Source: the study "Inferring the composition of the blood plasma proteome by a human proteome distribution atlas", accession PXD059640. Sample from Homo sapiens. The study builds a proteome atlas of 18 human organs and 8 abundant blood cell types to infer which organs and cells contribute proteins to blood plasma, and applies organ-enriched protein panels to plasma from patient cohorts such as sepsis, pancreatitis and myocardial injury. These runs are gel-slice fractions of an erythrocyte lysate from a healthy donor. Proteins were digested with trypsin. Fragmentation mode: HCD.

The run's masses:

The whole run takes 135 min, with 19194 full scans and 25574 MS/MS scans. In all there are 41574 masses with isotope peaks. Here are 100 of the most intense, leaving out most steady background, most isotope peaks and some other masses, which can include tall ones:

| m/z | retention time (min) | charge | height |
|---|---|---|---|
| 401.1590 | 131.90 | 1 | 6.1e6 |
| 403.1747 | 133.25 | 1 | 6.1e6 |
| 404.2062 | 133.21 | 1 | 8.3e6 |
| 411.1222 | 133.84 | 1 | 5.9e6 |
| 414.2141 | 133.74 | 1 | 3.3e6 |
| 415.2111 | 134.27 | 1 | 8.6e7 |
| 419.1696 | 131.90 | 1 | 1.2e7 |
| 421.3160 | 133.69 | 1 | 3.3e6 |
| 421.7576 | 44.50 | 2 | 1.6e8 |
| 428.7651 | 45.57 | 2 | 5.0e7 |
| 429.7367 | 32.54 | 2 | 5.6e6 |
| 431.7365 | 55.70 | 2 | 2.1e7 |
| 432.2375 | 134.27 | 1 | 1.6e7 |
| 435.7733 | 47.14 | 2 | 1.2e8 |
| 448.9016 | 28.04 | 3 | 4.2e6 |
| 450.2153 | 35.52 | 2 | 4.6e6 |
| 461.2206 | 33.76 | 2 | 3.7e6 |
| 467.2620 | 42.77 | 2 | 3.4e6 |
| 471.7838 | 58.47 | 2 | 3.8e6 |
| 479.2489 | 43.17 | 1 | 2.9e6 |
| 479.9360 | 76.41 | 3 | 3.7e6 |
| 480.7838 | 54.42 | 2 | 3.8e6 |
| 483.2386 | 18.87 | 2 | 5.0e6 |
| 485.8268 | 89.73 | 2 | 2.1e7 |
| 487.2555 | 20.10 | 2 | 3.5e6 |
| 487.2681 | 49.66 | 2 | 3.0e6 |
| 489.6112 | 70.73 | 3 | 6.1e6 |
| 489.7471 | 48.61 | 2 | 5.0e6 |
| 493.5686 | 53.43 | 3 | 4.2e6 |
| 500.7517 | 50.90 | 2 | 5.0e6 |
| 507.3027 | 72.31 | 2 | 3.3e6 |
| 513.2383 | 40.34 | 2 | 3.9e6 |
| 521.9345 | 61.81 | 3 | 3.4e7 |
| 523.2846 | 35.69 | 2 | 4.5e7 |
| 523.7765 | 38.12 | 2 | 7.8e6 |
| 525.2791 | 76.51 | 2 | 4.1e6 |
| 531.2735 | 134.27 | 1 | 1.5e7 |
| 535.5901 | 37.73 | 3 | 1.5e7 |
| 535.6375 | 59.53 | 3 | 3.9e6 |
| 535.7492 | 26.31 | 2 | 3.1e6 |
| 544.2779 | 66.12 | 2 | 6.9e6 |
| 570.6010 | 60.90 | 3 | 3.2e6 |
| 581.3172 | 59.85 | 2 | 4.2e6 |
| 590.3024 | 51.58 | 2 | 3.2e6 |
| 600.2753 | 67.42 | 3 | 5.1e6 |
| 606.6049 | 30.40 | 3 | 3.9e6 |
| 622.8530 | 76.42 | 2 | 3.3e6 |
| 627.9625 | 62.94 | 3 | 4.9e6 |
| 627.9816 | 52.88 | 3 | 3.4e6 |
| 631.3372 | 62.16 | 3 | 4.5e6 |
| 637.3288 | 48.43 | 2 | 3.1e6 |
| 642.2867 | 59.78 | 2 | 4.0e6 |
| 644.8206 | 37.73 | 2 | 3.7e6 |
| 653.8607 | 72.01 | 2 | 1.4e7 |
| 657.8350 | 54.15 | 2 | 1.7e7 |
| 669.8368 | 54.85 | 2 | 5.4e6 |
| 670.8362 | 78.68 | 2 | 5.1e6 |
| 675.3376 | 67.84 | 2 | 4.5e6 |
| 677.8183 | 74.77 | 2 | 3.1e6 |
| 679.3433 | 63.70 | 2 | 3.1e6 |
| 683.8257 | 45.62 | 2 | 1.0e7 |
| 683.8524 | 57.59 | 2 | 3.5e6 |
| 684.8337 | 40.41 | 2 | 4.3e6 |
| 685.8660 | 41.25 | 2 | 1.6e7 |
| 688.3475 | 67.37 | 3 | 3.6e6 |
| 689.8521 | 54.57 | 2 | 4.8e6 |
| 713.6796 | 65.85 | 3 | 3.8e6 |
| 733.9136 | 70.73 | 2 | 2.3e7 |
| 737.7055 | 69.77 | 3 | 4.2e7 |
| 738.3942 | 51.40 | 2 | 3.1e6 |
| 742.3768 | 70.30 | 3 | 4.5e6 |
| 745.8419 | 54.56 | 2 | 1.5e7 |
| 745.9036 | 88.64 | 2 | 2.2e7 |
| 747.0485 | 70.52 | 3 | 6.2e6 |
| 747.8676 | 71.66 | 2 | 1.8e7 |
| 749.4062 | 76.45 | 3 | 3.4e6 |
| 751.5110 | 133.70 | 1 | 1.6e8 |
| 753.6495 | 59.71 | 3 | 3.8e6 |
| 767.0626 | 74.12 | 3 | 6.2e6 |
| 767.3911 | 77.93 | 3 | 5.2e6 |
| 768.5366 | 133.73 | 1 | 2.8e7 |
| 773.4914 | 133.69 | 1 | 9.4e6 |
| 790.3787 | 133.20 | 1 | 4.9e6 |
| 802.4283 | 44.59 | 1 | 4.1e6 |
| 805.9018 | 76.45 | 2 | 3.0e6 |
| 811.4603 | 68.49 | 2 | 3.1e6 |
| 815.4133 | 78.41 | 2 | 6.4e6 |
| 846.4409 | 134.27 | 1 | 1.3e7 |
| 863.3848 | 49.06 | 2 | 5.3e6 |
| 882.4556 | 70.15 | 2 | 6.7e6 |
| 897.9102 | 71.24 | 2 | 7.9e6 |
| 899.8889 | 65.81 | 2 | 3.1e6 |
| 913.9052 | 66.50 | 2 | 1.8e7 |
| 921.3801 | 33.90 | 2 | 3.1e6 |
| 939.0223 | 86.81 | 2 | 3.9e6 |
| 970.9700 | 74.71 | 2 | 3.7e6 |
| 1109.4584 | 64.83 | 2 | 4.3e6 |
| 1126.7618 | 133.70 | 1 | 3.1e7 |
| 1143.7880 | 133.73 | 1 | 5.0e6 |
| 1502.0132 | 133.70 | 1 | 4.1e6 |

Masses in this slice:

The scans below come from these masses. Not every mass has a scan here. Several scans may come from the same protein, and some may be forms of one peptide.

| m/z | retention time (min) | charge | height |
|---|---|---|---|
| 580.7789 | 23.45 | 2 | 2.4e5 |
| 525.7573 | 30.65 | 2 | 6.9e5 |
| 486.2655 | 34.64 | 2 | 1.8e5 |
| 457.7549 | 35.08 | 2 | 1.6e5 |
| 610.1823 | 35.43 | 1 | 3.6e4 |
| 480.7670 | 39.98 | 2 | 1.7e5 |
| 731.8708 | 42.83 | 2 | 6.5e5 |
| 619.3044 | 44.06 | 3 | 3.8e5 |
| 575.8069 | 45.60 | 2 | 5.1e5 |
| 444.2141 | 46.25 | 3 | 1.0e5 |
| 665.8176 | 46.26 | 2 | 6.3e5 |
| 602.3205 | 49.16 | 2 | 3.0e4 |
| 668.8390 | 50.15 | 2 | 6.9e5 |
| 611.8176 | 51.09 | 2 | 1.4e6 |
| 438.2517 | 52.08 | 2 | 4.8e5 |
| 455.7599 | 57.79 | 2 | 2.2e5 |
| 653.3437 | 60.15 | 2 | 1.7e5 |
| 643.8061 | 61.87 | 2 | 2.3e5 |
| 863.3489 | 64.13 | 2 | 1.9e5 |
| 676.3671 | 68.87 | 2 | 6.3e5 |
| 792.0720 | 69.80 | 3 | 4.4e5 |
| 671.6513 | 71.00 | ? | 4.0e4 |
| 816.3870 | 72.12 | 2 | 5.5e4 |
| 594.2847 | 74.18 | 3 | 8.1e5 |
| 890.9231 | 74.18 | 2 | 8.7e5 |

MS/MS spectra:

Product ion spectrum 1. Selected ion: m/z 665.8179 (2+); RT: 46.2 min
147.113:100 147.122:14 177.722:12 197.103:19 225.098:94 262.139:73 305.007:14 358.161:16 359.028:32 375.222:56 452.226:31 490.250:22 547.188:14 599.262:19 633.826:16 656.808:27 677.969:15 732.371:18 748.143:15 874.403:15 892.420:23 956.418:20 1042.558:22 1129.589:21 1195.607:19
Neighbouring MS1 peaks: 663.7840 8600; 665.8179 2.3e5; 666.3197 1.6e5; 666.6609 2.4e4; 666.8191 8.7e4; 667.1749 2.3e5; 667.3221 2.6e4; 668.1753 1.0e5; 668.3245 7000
Interpretation: HSNLM(ox)LEDLDK
How sure: 99%
Protein: Protein 4.1 (EPB41, P11171)
Peaks accounted for: y1 147.113 | a2 197.103 | b2 225.098 | y2 262.139 | int LED 358.161 | y3 375.222 | b4 452.226 | y4 490.250 | b5 599.262 | p-H2O++ 656.808 | y6 732.371 | b8-CH4SO 892.420 | b8 956.418

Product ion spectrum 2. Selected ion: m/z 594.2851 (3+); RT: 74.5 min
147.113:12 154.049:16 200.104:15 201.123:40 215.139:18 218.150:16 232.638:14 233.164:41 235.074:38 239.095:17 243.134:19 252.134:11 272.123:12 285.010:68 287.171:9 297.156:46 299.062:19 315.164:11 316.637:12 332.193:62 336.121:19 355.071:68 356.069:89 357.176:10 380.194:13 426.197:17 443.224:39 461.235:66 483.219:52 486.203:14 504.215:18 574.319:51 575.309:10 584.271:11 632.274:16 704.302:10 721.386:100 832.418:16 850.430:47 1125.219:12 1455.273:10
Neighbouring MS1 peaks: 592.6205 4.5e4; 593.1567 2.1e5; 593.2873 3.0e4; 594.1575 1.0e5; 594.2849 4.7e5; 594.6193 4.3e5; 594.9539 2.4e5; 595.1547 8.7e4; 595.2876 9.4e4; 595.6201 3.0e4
Interpretation: SM(ox)TPAQADLEFLENAK
How sure: 99%
Protein: Protein 4.1 (EPB41, P11171)
Peaks accounted for: y1 147.113 | int AQ 200.104 | y2-NH3 201.123 | int LE-CO 215.139 | y2 218.150 | b2 235.074 | int LE 243.134 | b3-CH4SO 272.123 | int PAQ 297.156 | y3-NH3 315.164 | y3 332.193 | b3 336.121 | int LEN 357.176 | y4-H2O 443.224 | y4 461.235 | int PAQAD 483.219 | b5-H2O 486.203 | b5 504.215 | y5 574.319 | b6 632.274 | y6 721.386 | y7-H2O 832.418 | y7 850.430

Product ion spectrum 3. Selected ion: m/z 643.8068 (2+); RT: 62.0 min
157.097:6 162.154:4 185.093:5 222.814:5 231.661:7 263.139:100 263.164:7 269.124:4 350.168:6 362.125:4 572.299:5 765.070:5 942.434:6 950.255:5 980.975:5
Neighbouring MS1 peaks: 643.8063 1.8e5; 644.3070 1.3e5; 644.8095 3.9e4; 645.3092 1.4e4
Interpretation: KVETNM(ox)AFSPF
How sure: 65%
Next best: none of these (prob. 35%)
Protein: Plasma protease C1 inhibitor (SERPING1, P05155), if the peptide is right
Peaks accounted for: int SP-CO 157.097 | int SP 185.093 | y2 263.139 | y3 350.168 | b5 572.299

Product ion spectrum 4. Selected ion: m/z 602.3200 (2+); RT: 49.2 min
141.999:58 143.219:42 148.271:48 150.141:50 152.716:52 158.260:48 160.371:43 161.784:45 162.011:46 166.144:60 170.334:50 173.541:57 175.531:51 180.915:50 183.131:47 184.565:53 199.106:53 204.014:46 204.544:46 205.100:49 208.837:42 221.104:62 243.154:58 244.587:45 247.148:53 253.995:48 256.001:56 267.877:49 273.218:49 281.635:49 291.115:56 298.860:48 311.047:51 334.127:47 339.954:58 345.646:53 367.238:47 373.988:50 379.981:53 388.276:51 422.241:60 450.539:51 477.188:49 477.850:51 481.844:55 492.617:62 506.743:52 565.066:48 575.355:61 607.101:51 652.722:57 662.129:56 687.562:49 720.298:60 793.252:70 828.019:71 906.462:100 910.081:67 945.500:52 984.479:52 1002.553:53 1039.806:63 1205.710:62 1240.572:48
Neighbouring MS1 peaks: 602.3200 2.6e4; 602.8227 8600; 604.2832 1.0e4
Interpretation: no reliable match

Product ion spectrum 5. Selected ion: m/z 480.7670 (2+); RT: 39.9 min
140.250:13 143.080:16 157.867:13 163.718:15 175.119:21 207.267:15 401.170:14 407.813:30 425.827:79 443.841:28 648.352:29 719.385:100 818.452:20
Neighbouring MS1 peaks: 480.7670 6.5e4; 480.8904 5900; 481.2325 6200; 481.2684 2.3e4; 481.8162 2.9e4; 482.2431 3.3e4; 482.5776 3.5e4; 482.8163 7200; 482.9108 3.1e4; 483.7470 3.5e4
Interpretation: AAVAC(cam)TVLR
How sure: 99%
Protein: Protein 4.2 (EPB42, P16452) (or a close relative)
Peaks accounted for: b2 143.080 | y1 175.119 | y5 648.352 | y6 719.385 | y7 818.452

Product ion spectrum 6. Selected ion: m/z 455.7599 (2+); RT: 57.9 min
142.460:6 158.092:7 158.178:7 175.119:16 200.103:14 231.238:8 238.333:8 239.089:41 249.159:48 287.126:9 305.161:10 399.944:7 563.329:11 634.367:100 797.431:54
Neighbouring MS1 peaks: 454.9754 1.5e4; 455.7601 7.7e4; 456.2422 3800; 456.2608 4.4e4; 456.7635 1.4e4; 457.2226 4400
Interpretation: IYAQIFR
How sure: 99%
Protein: Kell blood group glycoprotein (KEL, P23276)
Peaks accounted for: y1-NH3 158.092 | y1 175.119 | int AQ 200.103 | a2 249.159 | y2-NH3 305.161 | y4 563.329 | y5 634.367 | y6 797.431

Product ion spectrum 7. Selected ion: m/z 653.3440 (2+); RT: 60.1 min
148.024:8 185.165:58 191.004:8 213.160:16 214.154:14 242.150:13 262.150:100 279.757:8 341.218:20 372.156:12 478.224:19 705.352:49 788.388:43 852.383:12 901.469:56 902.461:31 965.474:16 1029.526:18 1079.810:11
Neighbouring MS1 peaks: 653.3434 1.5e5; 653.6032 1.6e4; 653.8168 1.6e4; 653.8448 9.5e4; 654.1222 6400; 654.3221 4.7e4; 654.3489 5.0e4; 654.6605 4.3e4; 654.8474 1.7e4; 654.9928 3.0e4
Interpretation: VLQLM(ox)NLTDSR
How sure: 99%
Protein: Exportin-7 (XPO7, Q9UIA9)
Peaks accounted for: a2 185.165 | b2 213.160 | int LQ-CO 214.154 | int LQ 242.150 | y2 262.150 | b3 341.218 | y4 478.224 | y6 705.352 | y7-CH4SO 788.388 | y7 852.383 | y8-CH4SO 901.469 | y8 965.474 | y9-CH4SO 1029.526

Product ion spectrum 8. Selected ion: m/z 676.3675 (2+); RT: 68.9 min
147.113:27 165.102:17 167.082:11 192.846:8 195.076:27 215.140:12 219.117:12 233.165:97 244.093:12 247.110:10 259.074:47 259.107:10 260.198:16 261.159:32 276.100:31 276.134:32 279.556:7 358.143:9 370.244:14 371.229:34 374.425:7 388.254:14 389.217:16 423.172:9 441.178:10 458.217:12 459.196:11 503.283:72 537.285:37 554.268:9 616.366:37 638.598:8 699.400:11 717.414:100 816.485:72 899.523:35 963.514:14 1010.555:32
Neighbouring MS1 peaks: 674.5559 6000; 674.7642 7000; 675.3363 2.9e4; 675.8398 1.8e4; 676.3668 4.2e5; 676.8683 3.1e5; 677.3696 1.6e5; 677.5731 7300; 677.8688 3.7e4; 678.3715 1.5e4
Interpretation: LFQM(ox)VTIDQLK
How sure: 99%
Protein: Kell blood group glycoprotein (KEL, P23276)
Peaks accounted for: y1 147.113 | int TI 215.140 | int M(ox)V-CO 219.117 | a2 233.165 | int DQ 244.093 | int M(ox)V 247.110 | y2 260.198 | b2 261.159 | int QM(ox) 276.100 | int FQ 276.134 | y3-H2O 370.244 | y3-NH3 371.229 | y3 388.254 | b3 389.217 | int FQM(ox) 423.172 | y4 503.283 | y9-H2O++ 537.285 | y5 616.366 | y6-H2O 699.400 | y6 717.414 | y7 816.485 | y8-CH4SO 899.523 | y8 963.514

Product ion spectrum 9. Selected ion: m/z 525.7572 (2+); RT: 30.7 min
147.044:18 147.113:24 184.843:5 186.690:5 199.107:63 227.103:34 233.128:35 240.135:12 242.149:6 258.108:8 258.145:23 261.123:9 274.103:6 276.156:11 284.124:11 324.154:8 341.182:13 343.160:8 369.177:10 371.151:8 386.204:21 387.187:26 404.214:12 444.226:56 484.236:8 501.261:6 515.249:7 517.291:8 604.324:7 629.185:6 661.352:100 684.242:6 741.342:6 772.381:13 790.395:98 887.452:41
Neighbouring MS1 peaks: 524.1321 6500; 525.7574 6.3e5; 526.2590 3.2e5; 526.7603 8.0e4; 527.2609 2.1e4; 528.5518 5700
Interpretation: YPEGSLQEK
How sure: 99%
Protein: Protein 4.2 (EPB42, P16452)
Peaks accounted for: y1 147.113 | int PE-CO 199.107 | int PE 227.103 | a2 233.128 | int LQ 242.149 | int QE 258.108 | y2-H2O 258.145 | b2 261.123 | int EGS 274.103 | y2 276.156 | int PEG 284.124 | y3-H2O 386.204 | y3-NH3 387.187 | y3 404.214 | y8++ 444.226 | int PEGSL 484.236 | y4 517.291 | y5 604.324 | y6 661.352 | y7-H2O 772.381 | y7 790.395 | y8 887.452

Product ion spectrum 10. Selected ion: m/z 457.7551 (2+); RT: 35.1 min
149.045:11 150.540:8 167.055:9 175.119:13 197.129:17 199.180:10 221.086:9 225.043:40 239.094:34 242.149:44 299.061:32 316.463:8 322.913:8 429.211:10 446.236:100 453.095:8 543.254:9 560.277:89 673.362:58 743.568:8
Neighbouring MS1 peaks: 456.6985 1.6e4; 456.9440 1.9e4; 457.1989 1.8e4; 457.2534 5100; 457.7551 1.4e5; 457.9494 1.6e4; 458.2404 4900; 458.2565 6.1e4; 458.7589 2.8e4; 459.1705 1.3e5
Interpretation: GALLNPSSR
How sure: 99%
Protein: Kell blood group glycoprotein (KEL, P23276)
Peaks accounted for: y1 175.119 | b3 242.149 | y4-NH3 429.211 | y4 446.236 | y5-NH3 543.254 | y5 560.277 | y6 673.362

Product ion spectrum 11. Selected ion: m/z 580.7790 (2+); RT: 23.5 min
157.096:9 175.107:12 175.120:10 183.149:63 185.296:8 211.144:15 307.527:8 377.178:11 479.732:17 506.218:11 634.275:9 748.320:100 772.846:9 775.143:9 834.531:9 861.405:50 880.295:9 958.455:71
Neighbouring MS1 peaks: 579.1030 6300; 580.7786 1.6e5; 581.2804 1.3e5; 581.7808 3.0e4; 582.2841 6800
Interpretation: TTPLNQESDR
How sure: 99%
Protein: Exportin-7 (XPO7, Q9UIA9)
Peaks accounted for: a2 175.107 | y1 175.120 | int PL-CO 183.149 | int PL 211.144 | y3 377.178 | y8++ 479.732 | y4 506.218 | y5 634.275 | y6 748.320 | y7 861.405 | y8 958.455

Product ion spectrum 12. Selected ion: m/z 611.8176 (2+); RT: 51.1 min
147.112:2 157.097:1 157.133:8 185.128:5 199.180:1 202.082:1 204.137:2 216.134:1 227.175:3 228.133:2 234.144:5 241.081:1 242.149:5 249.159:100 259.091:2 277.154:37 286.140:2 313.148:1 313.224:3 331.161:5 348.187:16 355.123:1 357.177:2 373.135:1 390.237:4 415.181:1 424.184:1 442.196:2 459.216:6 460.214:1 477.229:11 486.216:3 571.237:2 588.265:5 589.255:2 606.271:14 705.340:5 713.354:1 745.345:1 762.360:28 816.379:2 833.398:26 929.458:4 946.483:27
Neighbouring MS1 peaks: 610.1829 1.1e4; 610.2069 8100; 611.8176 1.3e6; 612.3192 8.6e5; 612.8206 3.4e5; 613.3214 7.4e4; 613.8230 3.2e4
Interpretation: no peptide assigned

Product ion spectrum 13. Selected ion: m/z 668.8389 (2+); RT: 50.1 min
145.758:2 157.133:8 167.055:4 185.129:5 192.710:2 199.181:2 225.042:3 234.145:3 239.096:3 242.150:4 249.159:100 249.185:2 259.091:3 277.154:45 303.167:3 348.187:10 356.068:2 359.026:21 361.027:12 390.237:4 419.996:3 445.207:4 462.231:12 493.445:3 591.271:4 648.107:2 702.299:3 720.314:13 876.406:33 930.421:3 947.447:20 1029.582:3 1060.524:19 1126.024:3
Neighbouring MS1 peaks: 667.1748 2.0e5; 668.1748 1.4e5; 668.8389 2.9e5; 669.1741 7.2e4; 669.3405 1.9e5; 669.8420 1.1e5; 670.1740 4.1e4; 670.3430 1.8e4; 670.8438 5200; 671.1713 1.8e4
Interpretation: LYIGDEATALDR
How sure: 60%
Next best: none of these (prob. 40%)
Protein: Dual specificity phosphatase 29 (DUSP29, Q68J44), if the peptide is right
Peaks accounted for: int AL-CO 157.133 | int AL 185.129 | a2 249.159 | b2 277.154 | b3 390.237 | y9-NH3 930.421 | y9 947.447 | y10 1060.524

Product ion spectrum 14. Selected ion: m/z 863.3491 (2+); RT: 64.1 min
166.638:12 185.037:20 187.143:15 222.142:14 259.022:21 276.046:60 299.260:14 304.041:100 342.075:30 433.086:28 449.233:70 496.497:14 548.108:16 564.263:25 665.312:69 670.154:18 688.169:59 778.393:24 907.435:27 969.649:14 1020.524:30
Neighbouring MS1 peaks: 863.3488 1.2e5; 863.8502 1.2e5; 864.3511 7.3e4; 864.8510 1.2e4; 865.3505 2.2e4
Interpretation: C(pyrocam)C(cam)EDGTLELTDSNTK
How sure: 90%
Protein: Protein 4.2 (EPB42, P16452)
Peaks accounted for: a2 276.046 | b2 304.041 | b3 433.086 | y4 449.233 | b4 548.108 | y5 564.263 | y6 665.312 | b6-H2O 688.169 | y7 778.393 | y8 907.435 | y9 1020.524

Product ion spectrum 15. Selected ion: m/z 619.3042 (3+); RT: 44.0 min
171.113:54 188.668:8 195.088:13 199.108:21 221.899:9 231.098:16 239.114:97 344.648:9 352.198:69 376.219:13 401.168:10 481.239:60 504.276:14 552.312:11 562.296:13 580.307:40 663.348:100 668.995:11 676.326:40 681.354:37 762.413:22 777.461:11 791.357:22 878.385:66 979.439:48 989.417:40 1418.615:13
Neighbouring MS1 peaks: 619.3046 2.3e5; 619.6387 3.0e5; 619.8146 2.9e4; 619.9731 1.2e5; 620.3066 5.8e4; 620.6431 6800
Interpretation: THIEVTVPTSN(deam)GDQTQK
How sure: 99%
Protein: Protein 4.1 (EPB41, P11171)
Peaks accounted for: int PT-CO 171.113 | int PT 199.108 | b2 239.114 | b3 352.198 | y3 376.219 | int PTSN(deam) 401.168 | b4 481.239 | y4 504.276 | a5 552.312 | b5-H2O 562.296 | b5 580.307 | b6-H2O 663.348 | y6 676.326 | b6 681.354 | b7-H2O 762.413 | y7 791.357 | y8 878.385 | y9 979.439

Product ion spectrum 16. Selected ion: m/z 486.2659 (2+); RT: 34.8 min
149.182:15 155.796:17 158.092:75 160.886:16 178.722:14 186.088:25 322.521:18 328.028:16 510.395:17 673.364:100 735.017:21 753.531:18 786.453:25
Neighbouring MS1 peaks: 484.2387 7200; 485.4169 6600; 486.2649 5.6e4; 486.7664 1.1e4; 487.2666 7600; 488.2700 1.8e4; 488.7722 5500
Interpretation: GQLQQELR
How sure: 90%
Protein: Rootletin (CROCC, Q5TZA2)
Peaks accounted for: a2 158.092 | b2 186.088 | y5 673.364 | y6 786.453

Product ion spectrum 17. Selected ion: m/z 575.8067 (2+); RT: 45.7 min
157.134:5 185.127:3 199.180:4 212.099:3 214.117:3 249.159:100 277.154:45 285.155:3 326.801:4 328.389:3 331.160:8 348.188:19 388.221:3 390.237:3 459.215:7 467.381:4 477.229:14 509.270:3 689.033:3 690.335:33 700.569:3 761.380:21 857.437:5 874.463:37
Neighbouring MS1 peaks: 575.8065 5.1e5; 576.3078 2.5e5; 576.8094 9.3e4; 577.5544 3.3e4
Interpretation: IYIGDQVQKS
How sure: 50%
Next best: none of these (prob. 50%)
Protein: Exportin-7 (XPO7, Q9UIA9), if the peptide is right
Peaks accounted for: a2 249.159 | b2 277.154 | b3 390.237 | b6 690.335 | y7 761.380 | y8-NH3 857.437 | y8 874.463

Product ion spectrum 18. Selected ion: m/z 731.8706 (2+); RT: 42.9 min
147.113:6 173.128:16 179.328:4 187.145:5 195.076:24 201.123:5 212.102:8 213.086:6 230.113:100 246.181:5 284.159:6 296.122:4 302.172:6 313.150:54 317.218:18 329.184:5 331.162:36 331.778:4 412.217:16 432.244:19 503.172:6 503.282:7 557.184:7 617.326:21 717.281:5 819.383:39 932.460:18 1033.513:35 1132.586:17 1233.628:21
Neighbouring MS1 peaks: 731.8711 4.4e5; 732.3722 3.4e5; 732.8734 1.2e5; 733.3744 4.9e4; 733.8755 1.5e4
Interpretation: TQTVTISDNAN(deam)AVK
How sure: 98%
Protein: Protein 4.1 (EPB41, P11171)
Peaks accounted for: y1 147.113 | int TV-CO 173.128 | int TV 201.123 | b2-H2O 212.102 | b2-NH3 213.086 | b2 230.113 | y2 246.181 | int TVT-H2O 284.159 | int TVT 302.172 | b3-H2O 313.150 | y3 317.218 | int QTV 329.184 | b3 331.162 | b4-H2O 412.217 | y4 432.244 | y5 503.282 | y6 617.326 | y8 819.383 | y9 932.460 | y10 1033.513 | y11 1132.586 | y12 1233.628

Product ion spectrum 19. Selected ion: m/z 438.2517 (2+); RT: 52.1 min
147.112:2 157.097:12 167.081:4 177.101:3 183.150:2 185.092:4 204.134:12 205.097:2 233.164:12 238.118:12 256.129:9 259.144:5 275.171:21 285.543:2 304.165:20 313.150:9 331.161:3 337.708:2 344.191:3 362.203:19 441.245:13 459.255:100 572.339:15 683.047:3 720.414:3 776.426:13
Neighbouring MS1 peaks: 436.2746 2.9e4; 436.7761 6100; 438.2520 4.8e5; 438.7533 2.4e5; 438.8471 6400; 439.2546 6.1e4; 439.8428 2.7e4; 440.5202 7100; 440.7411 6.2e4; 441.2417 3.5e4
Interpretation: VGFLPSAGK
How sure: 99%
Protein: Acylamino-acid-releasing enzyme (APEH, P13798)
Peaks accounted for: y1 147.112 | b2 157.097 | int PS-H2O 167.081 | int GF-CO 177.101 | int PS 185.092 | y2 204.134 | int GF 205.097 | int PSA-H2O 238.118 | int PSA 256.129 | y3 275.171 | b3 304.165 | int PSAG 313.150 | y4-H2O 344.191 | y4 362.203 | y5-H2O 441.245 | y5 459.255 | y6 572.339 | y8 776.426

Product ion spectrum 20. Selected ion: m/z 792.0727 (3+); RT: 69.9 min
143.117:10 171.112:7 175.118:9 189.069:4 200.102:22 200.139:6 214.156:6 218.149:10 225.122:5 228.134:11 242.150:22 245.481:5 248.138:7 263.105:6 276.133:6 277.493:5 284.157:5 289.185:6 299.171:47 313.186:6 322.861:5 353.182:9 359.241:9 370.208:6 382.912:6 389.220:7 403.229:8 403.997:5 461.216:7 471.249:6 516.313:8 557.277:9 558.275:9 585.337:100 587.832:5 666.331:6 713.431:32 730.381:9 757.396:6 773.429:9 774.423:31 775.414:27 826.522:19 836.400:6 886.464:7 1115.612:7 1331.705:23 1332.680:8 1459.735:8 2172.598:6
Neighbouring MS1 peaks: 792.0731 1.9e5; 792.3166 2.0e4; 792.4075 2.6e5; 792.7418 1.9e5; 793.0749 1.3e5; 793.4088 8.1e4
Interpretation: VAQLQVEM(ox)GASEW(diox)ALKPELAR
How sure: 85%
Next best: none of these (prob. 15%)
Protein: Kell blood group glycoprotein (KEL, P23276)
Peaks accounted for: a2 143.117 | b2 171.112 | y1 175.118 | int AQ 200.102 | int QV-CO 200.139 | int QL-CO 214.156 | int QV 228.134 | int QL 242.150 | b3 299.171 | int AQL 313.186 | y3 359.241 | int QLQ 370.208 | y4-NH3 471.249 | y5 585.337 | y6 713.431 | y13++ 730.381 | y7 826.522 | y9 1115.612 | y11 1331.705 | y13 1459.735

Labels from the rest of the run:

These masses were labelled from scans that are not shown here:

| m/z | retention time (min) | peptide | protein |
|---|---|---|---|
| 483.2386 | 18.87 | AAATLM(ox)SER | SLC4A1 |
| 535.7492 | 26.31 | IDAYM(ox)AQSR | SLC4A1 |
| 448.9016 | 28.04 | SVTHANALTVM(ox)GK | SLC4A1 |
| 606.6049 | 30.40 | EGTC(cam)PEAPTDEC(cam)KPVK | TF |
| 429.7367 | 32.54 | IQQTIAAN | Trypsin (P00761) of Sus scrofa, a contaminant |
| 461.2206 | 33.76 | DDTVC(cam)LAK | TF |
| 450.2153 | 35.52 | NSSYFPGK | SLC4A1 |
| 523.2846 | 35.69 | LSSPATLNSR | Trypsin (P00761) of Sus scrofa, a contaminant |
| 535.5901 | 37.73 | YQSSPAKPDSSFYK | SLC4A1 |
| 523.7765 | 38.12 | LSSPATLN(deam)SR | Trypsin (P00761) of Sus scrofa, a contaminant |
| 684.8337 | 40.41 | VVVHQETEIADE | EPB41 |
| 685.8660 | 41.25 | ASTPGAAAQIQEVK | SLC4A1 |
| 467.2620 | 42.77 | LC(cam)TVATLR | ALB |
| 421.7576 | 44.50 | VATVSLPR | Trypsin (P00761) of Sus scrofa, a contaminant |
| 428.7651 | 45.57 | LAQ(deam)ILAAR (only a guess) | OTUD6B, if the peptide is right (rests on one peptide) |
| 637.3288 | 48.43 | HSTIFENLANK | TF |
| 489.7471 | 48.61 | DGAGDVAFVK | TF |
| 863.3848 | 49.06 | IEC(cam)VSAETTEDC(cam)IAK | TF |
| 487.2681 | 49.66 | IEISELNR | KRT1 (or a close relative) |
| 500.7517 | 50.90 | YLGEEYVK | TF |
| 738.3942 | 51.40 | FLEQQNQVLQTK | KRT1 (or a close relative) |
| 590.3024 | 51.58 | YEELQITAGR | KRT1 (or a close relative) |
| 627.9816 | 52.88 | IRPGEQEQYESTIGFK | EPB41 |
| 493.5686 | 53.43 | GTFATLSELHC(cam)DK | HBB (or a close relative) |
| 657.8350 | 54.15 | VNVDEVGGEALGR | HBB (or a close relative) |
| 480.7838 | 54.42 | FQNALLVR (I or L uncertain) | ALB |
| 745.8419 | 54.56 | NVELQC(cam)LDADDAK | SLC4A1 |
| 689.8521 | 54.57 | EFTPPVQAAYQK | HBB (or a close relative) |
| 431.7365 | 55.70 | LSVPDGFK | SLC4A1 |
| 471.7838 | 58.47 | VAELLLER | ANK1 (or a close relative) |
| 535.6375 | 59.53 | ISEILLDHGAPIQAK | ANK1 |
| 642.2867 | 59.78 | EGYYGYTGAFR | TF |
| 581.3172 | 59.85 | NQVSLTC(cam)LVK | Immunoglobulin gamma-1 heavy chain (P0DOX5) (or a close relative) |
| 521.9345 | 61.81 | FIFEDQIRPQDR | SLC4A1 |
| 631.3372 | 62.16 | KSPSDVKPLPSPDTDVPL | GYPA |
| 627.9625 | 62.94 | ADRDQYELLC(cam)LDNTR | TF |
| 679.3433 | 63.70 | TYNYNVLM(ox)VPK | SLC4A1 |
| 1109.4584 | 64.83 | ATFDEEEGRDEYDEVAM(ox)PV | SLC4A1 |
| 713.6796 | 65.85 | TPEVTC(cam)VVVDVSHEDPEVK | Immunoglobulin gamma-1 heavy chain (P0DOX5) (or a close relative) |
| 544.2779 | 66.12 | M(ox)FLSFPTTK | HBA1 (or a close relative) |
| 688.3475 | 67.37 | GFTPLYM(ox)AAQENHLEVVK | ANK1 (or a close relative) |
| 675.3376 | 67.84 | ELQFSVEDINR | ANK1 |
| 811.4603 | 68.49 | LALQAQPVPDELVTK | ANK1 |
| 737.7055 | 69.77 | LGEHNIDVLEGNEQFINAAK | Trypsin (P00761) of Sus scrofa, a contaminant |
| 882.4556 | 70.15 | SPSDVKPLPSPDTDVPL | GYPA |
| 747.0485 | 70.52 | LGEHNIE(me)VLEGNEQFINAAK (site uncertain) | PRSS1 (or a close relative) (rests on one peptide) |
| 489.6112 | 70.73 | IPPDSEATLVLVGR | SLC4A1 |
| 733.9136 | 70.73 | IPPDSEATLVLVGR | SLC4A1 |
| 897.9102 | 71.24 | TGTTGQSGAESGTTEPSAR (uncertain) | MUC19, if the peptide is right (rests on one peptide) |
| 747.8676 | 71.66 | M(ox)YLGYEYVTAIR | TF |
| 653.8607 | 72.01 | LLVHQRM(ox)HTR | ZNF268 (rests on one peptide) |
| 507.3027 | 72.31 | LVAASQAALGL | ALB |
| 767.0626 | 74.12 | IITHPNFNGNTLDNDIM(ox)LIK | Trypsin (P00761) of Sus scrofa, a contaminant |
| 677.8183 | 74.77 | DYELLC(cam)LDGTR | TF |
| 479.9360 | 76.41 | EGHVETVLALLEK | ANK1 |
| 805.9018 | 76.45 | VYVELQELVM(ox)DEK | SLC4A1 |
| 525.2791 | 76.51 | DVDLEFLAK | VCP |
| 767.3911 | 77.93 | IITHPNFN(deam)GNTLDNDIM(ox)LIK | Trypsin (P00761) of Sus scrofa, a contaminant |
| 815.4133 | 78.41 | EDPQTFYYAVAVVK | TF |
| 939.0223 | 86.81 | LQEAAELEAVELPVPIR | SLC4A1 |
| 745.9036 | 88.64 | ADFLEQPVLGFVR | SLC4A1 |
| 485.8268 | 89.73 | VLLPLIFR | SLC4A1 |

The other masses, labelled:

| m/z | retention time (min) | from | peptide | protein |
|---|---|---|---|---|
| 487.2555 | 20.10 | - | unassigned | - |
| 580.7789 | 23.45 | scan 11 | TTPLNQESDR | XPO7 |
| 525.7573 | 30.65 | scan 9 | YPEGSLQEK | EPB42 |
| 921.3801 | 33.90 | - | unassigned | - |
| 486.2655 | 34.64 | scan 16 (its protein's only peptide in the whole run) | GQLQQELR | CROCC (rests on one peptide) |
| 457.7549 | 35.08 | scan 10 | GALLNPSSR | KEL |
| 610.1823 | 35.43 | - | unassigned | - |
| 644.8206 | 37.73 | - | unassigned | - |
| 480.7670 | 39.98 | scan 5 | AAVAC(cam)TVLR | EPB42 (or a close relative) |
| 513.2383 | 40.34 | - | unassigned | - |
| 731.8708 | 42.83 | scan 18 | TQTVTISDNAN(deam)AVK | EPB41 |
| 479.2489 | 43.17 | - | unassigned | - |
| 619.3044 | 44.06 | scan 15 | THIEVTVPTSN(deam)GDQTQK | EPB41 |
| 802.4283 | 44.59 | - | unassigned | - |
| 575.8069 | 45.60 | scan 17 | IYIGDQVQKS (uncertain) | XPO7, if the peptide is right |
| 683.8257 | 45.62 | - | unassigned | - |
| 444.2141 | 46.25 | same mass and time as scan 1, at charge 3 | HSNLM(ox)LEDLDK | EPB41 |
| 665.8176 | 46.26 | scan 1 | HSNLM(ox)LEDLDK | EPB41 |
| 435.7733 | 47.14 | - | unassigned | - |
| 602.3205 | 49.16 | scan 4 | unassigned | - |
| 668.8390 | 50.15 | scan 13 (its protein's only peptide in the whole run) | LYIGDEATALDR (uncertain) | DUSP29, if the peptide is right (rests on one peptide) |
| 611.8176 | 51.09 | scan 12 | unassigned | - |
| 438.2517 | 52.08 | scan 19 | VGFLPSAGK | APEH |
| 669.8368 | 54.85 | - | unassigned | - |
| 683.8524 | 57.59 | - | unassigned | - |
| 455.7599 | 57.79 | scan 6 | IYAQIFR | KEL |
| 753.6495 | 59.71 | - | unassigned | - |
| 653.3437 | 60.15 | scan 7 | VLQLM(ox)NLTDSR | XPO7 |
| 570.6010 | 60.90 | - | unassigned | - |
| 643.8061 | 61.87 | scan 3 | KVETNM(ox)AFSPF (uncertain) | SERPING1, if the peptide is right |
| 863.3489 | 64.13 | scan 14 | C(pyrocam)C(cam)EDGTLELTDSNTK | EPB42 |
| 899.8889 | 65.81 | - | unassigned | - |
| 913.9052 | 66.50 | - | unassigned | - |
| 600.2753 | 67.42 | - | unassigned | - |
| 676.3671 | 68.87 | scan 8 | LFQM(ox)VTIDQLK | KEL |
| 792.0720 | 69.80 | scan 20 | VAQLQVEM(ox)GASEW(diox)ALKPELAR | KEL |
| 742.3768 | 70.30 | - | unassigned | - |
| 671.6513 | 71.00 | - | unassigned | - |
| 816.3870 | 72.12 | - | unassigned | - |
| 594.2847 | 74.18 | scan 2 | SM(ox)TPAQADLEFLENAK | EPB41 |
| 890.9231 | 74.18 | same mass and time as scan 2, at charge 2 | SM(ox)TPAQADLEFLENAK | EPB41 |
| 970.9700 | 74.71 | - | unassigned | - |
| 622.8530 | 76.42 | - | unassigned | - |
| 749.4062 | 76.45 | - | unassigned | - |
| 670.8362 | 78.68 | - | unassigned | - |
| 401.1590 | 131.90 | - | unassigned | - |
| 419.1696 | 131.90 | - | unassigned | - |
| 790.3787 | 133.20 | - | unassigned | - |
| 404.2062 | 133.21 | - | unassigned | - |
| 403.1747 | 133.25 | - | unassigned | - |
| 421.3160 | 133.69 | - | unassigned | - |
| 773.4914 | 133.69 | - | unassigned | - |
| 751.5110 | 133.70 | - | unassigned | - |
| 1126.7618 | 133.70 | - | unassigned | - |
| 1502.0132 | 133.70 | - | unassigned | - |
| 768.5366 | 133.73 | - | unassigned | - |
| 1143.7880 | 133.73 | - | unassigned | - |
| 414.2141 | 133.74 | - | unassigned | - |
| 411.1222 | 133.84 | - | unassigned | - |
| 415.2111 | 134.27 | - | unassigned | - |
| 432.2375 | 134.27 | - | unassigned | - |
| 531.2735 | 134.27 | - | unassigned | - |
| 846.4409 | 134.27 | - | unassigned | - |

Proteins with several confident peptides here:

- Scans 1, 2, 15 and 18: 4 peptides of Protein 4.1 (EPB41, P11171). These scans cover residues 376-391, 619-635, 663-673 and 734-747 of its 864 residues.
- Scans 5, 9 and 14: 3 peptides of Protein 4.2 (EPB42, P16452). These scans cover residues 272-280, 398-412 and 437-445 of its 691 residues. 1 of the peptides could also come from a close relative.
- Scans 6, 8, 10 and 20: 4 peptides of Kell blood group glycoprotein (KEL, P23276). These scans cover residues 242-248, 298-308, 472-492 and 720-728 of its 732 residues.
- Scans 7 and 11: 2 peptides of Exportin-7 (XPO7, Q9UIA9). These scans cover residues 527-537 and 958-967 of its 1087 residues. Scan 17 may belong here too.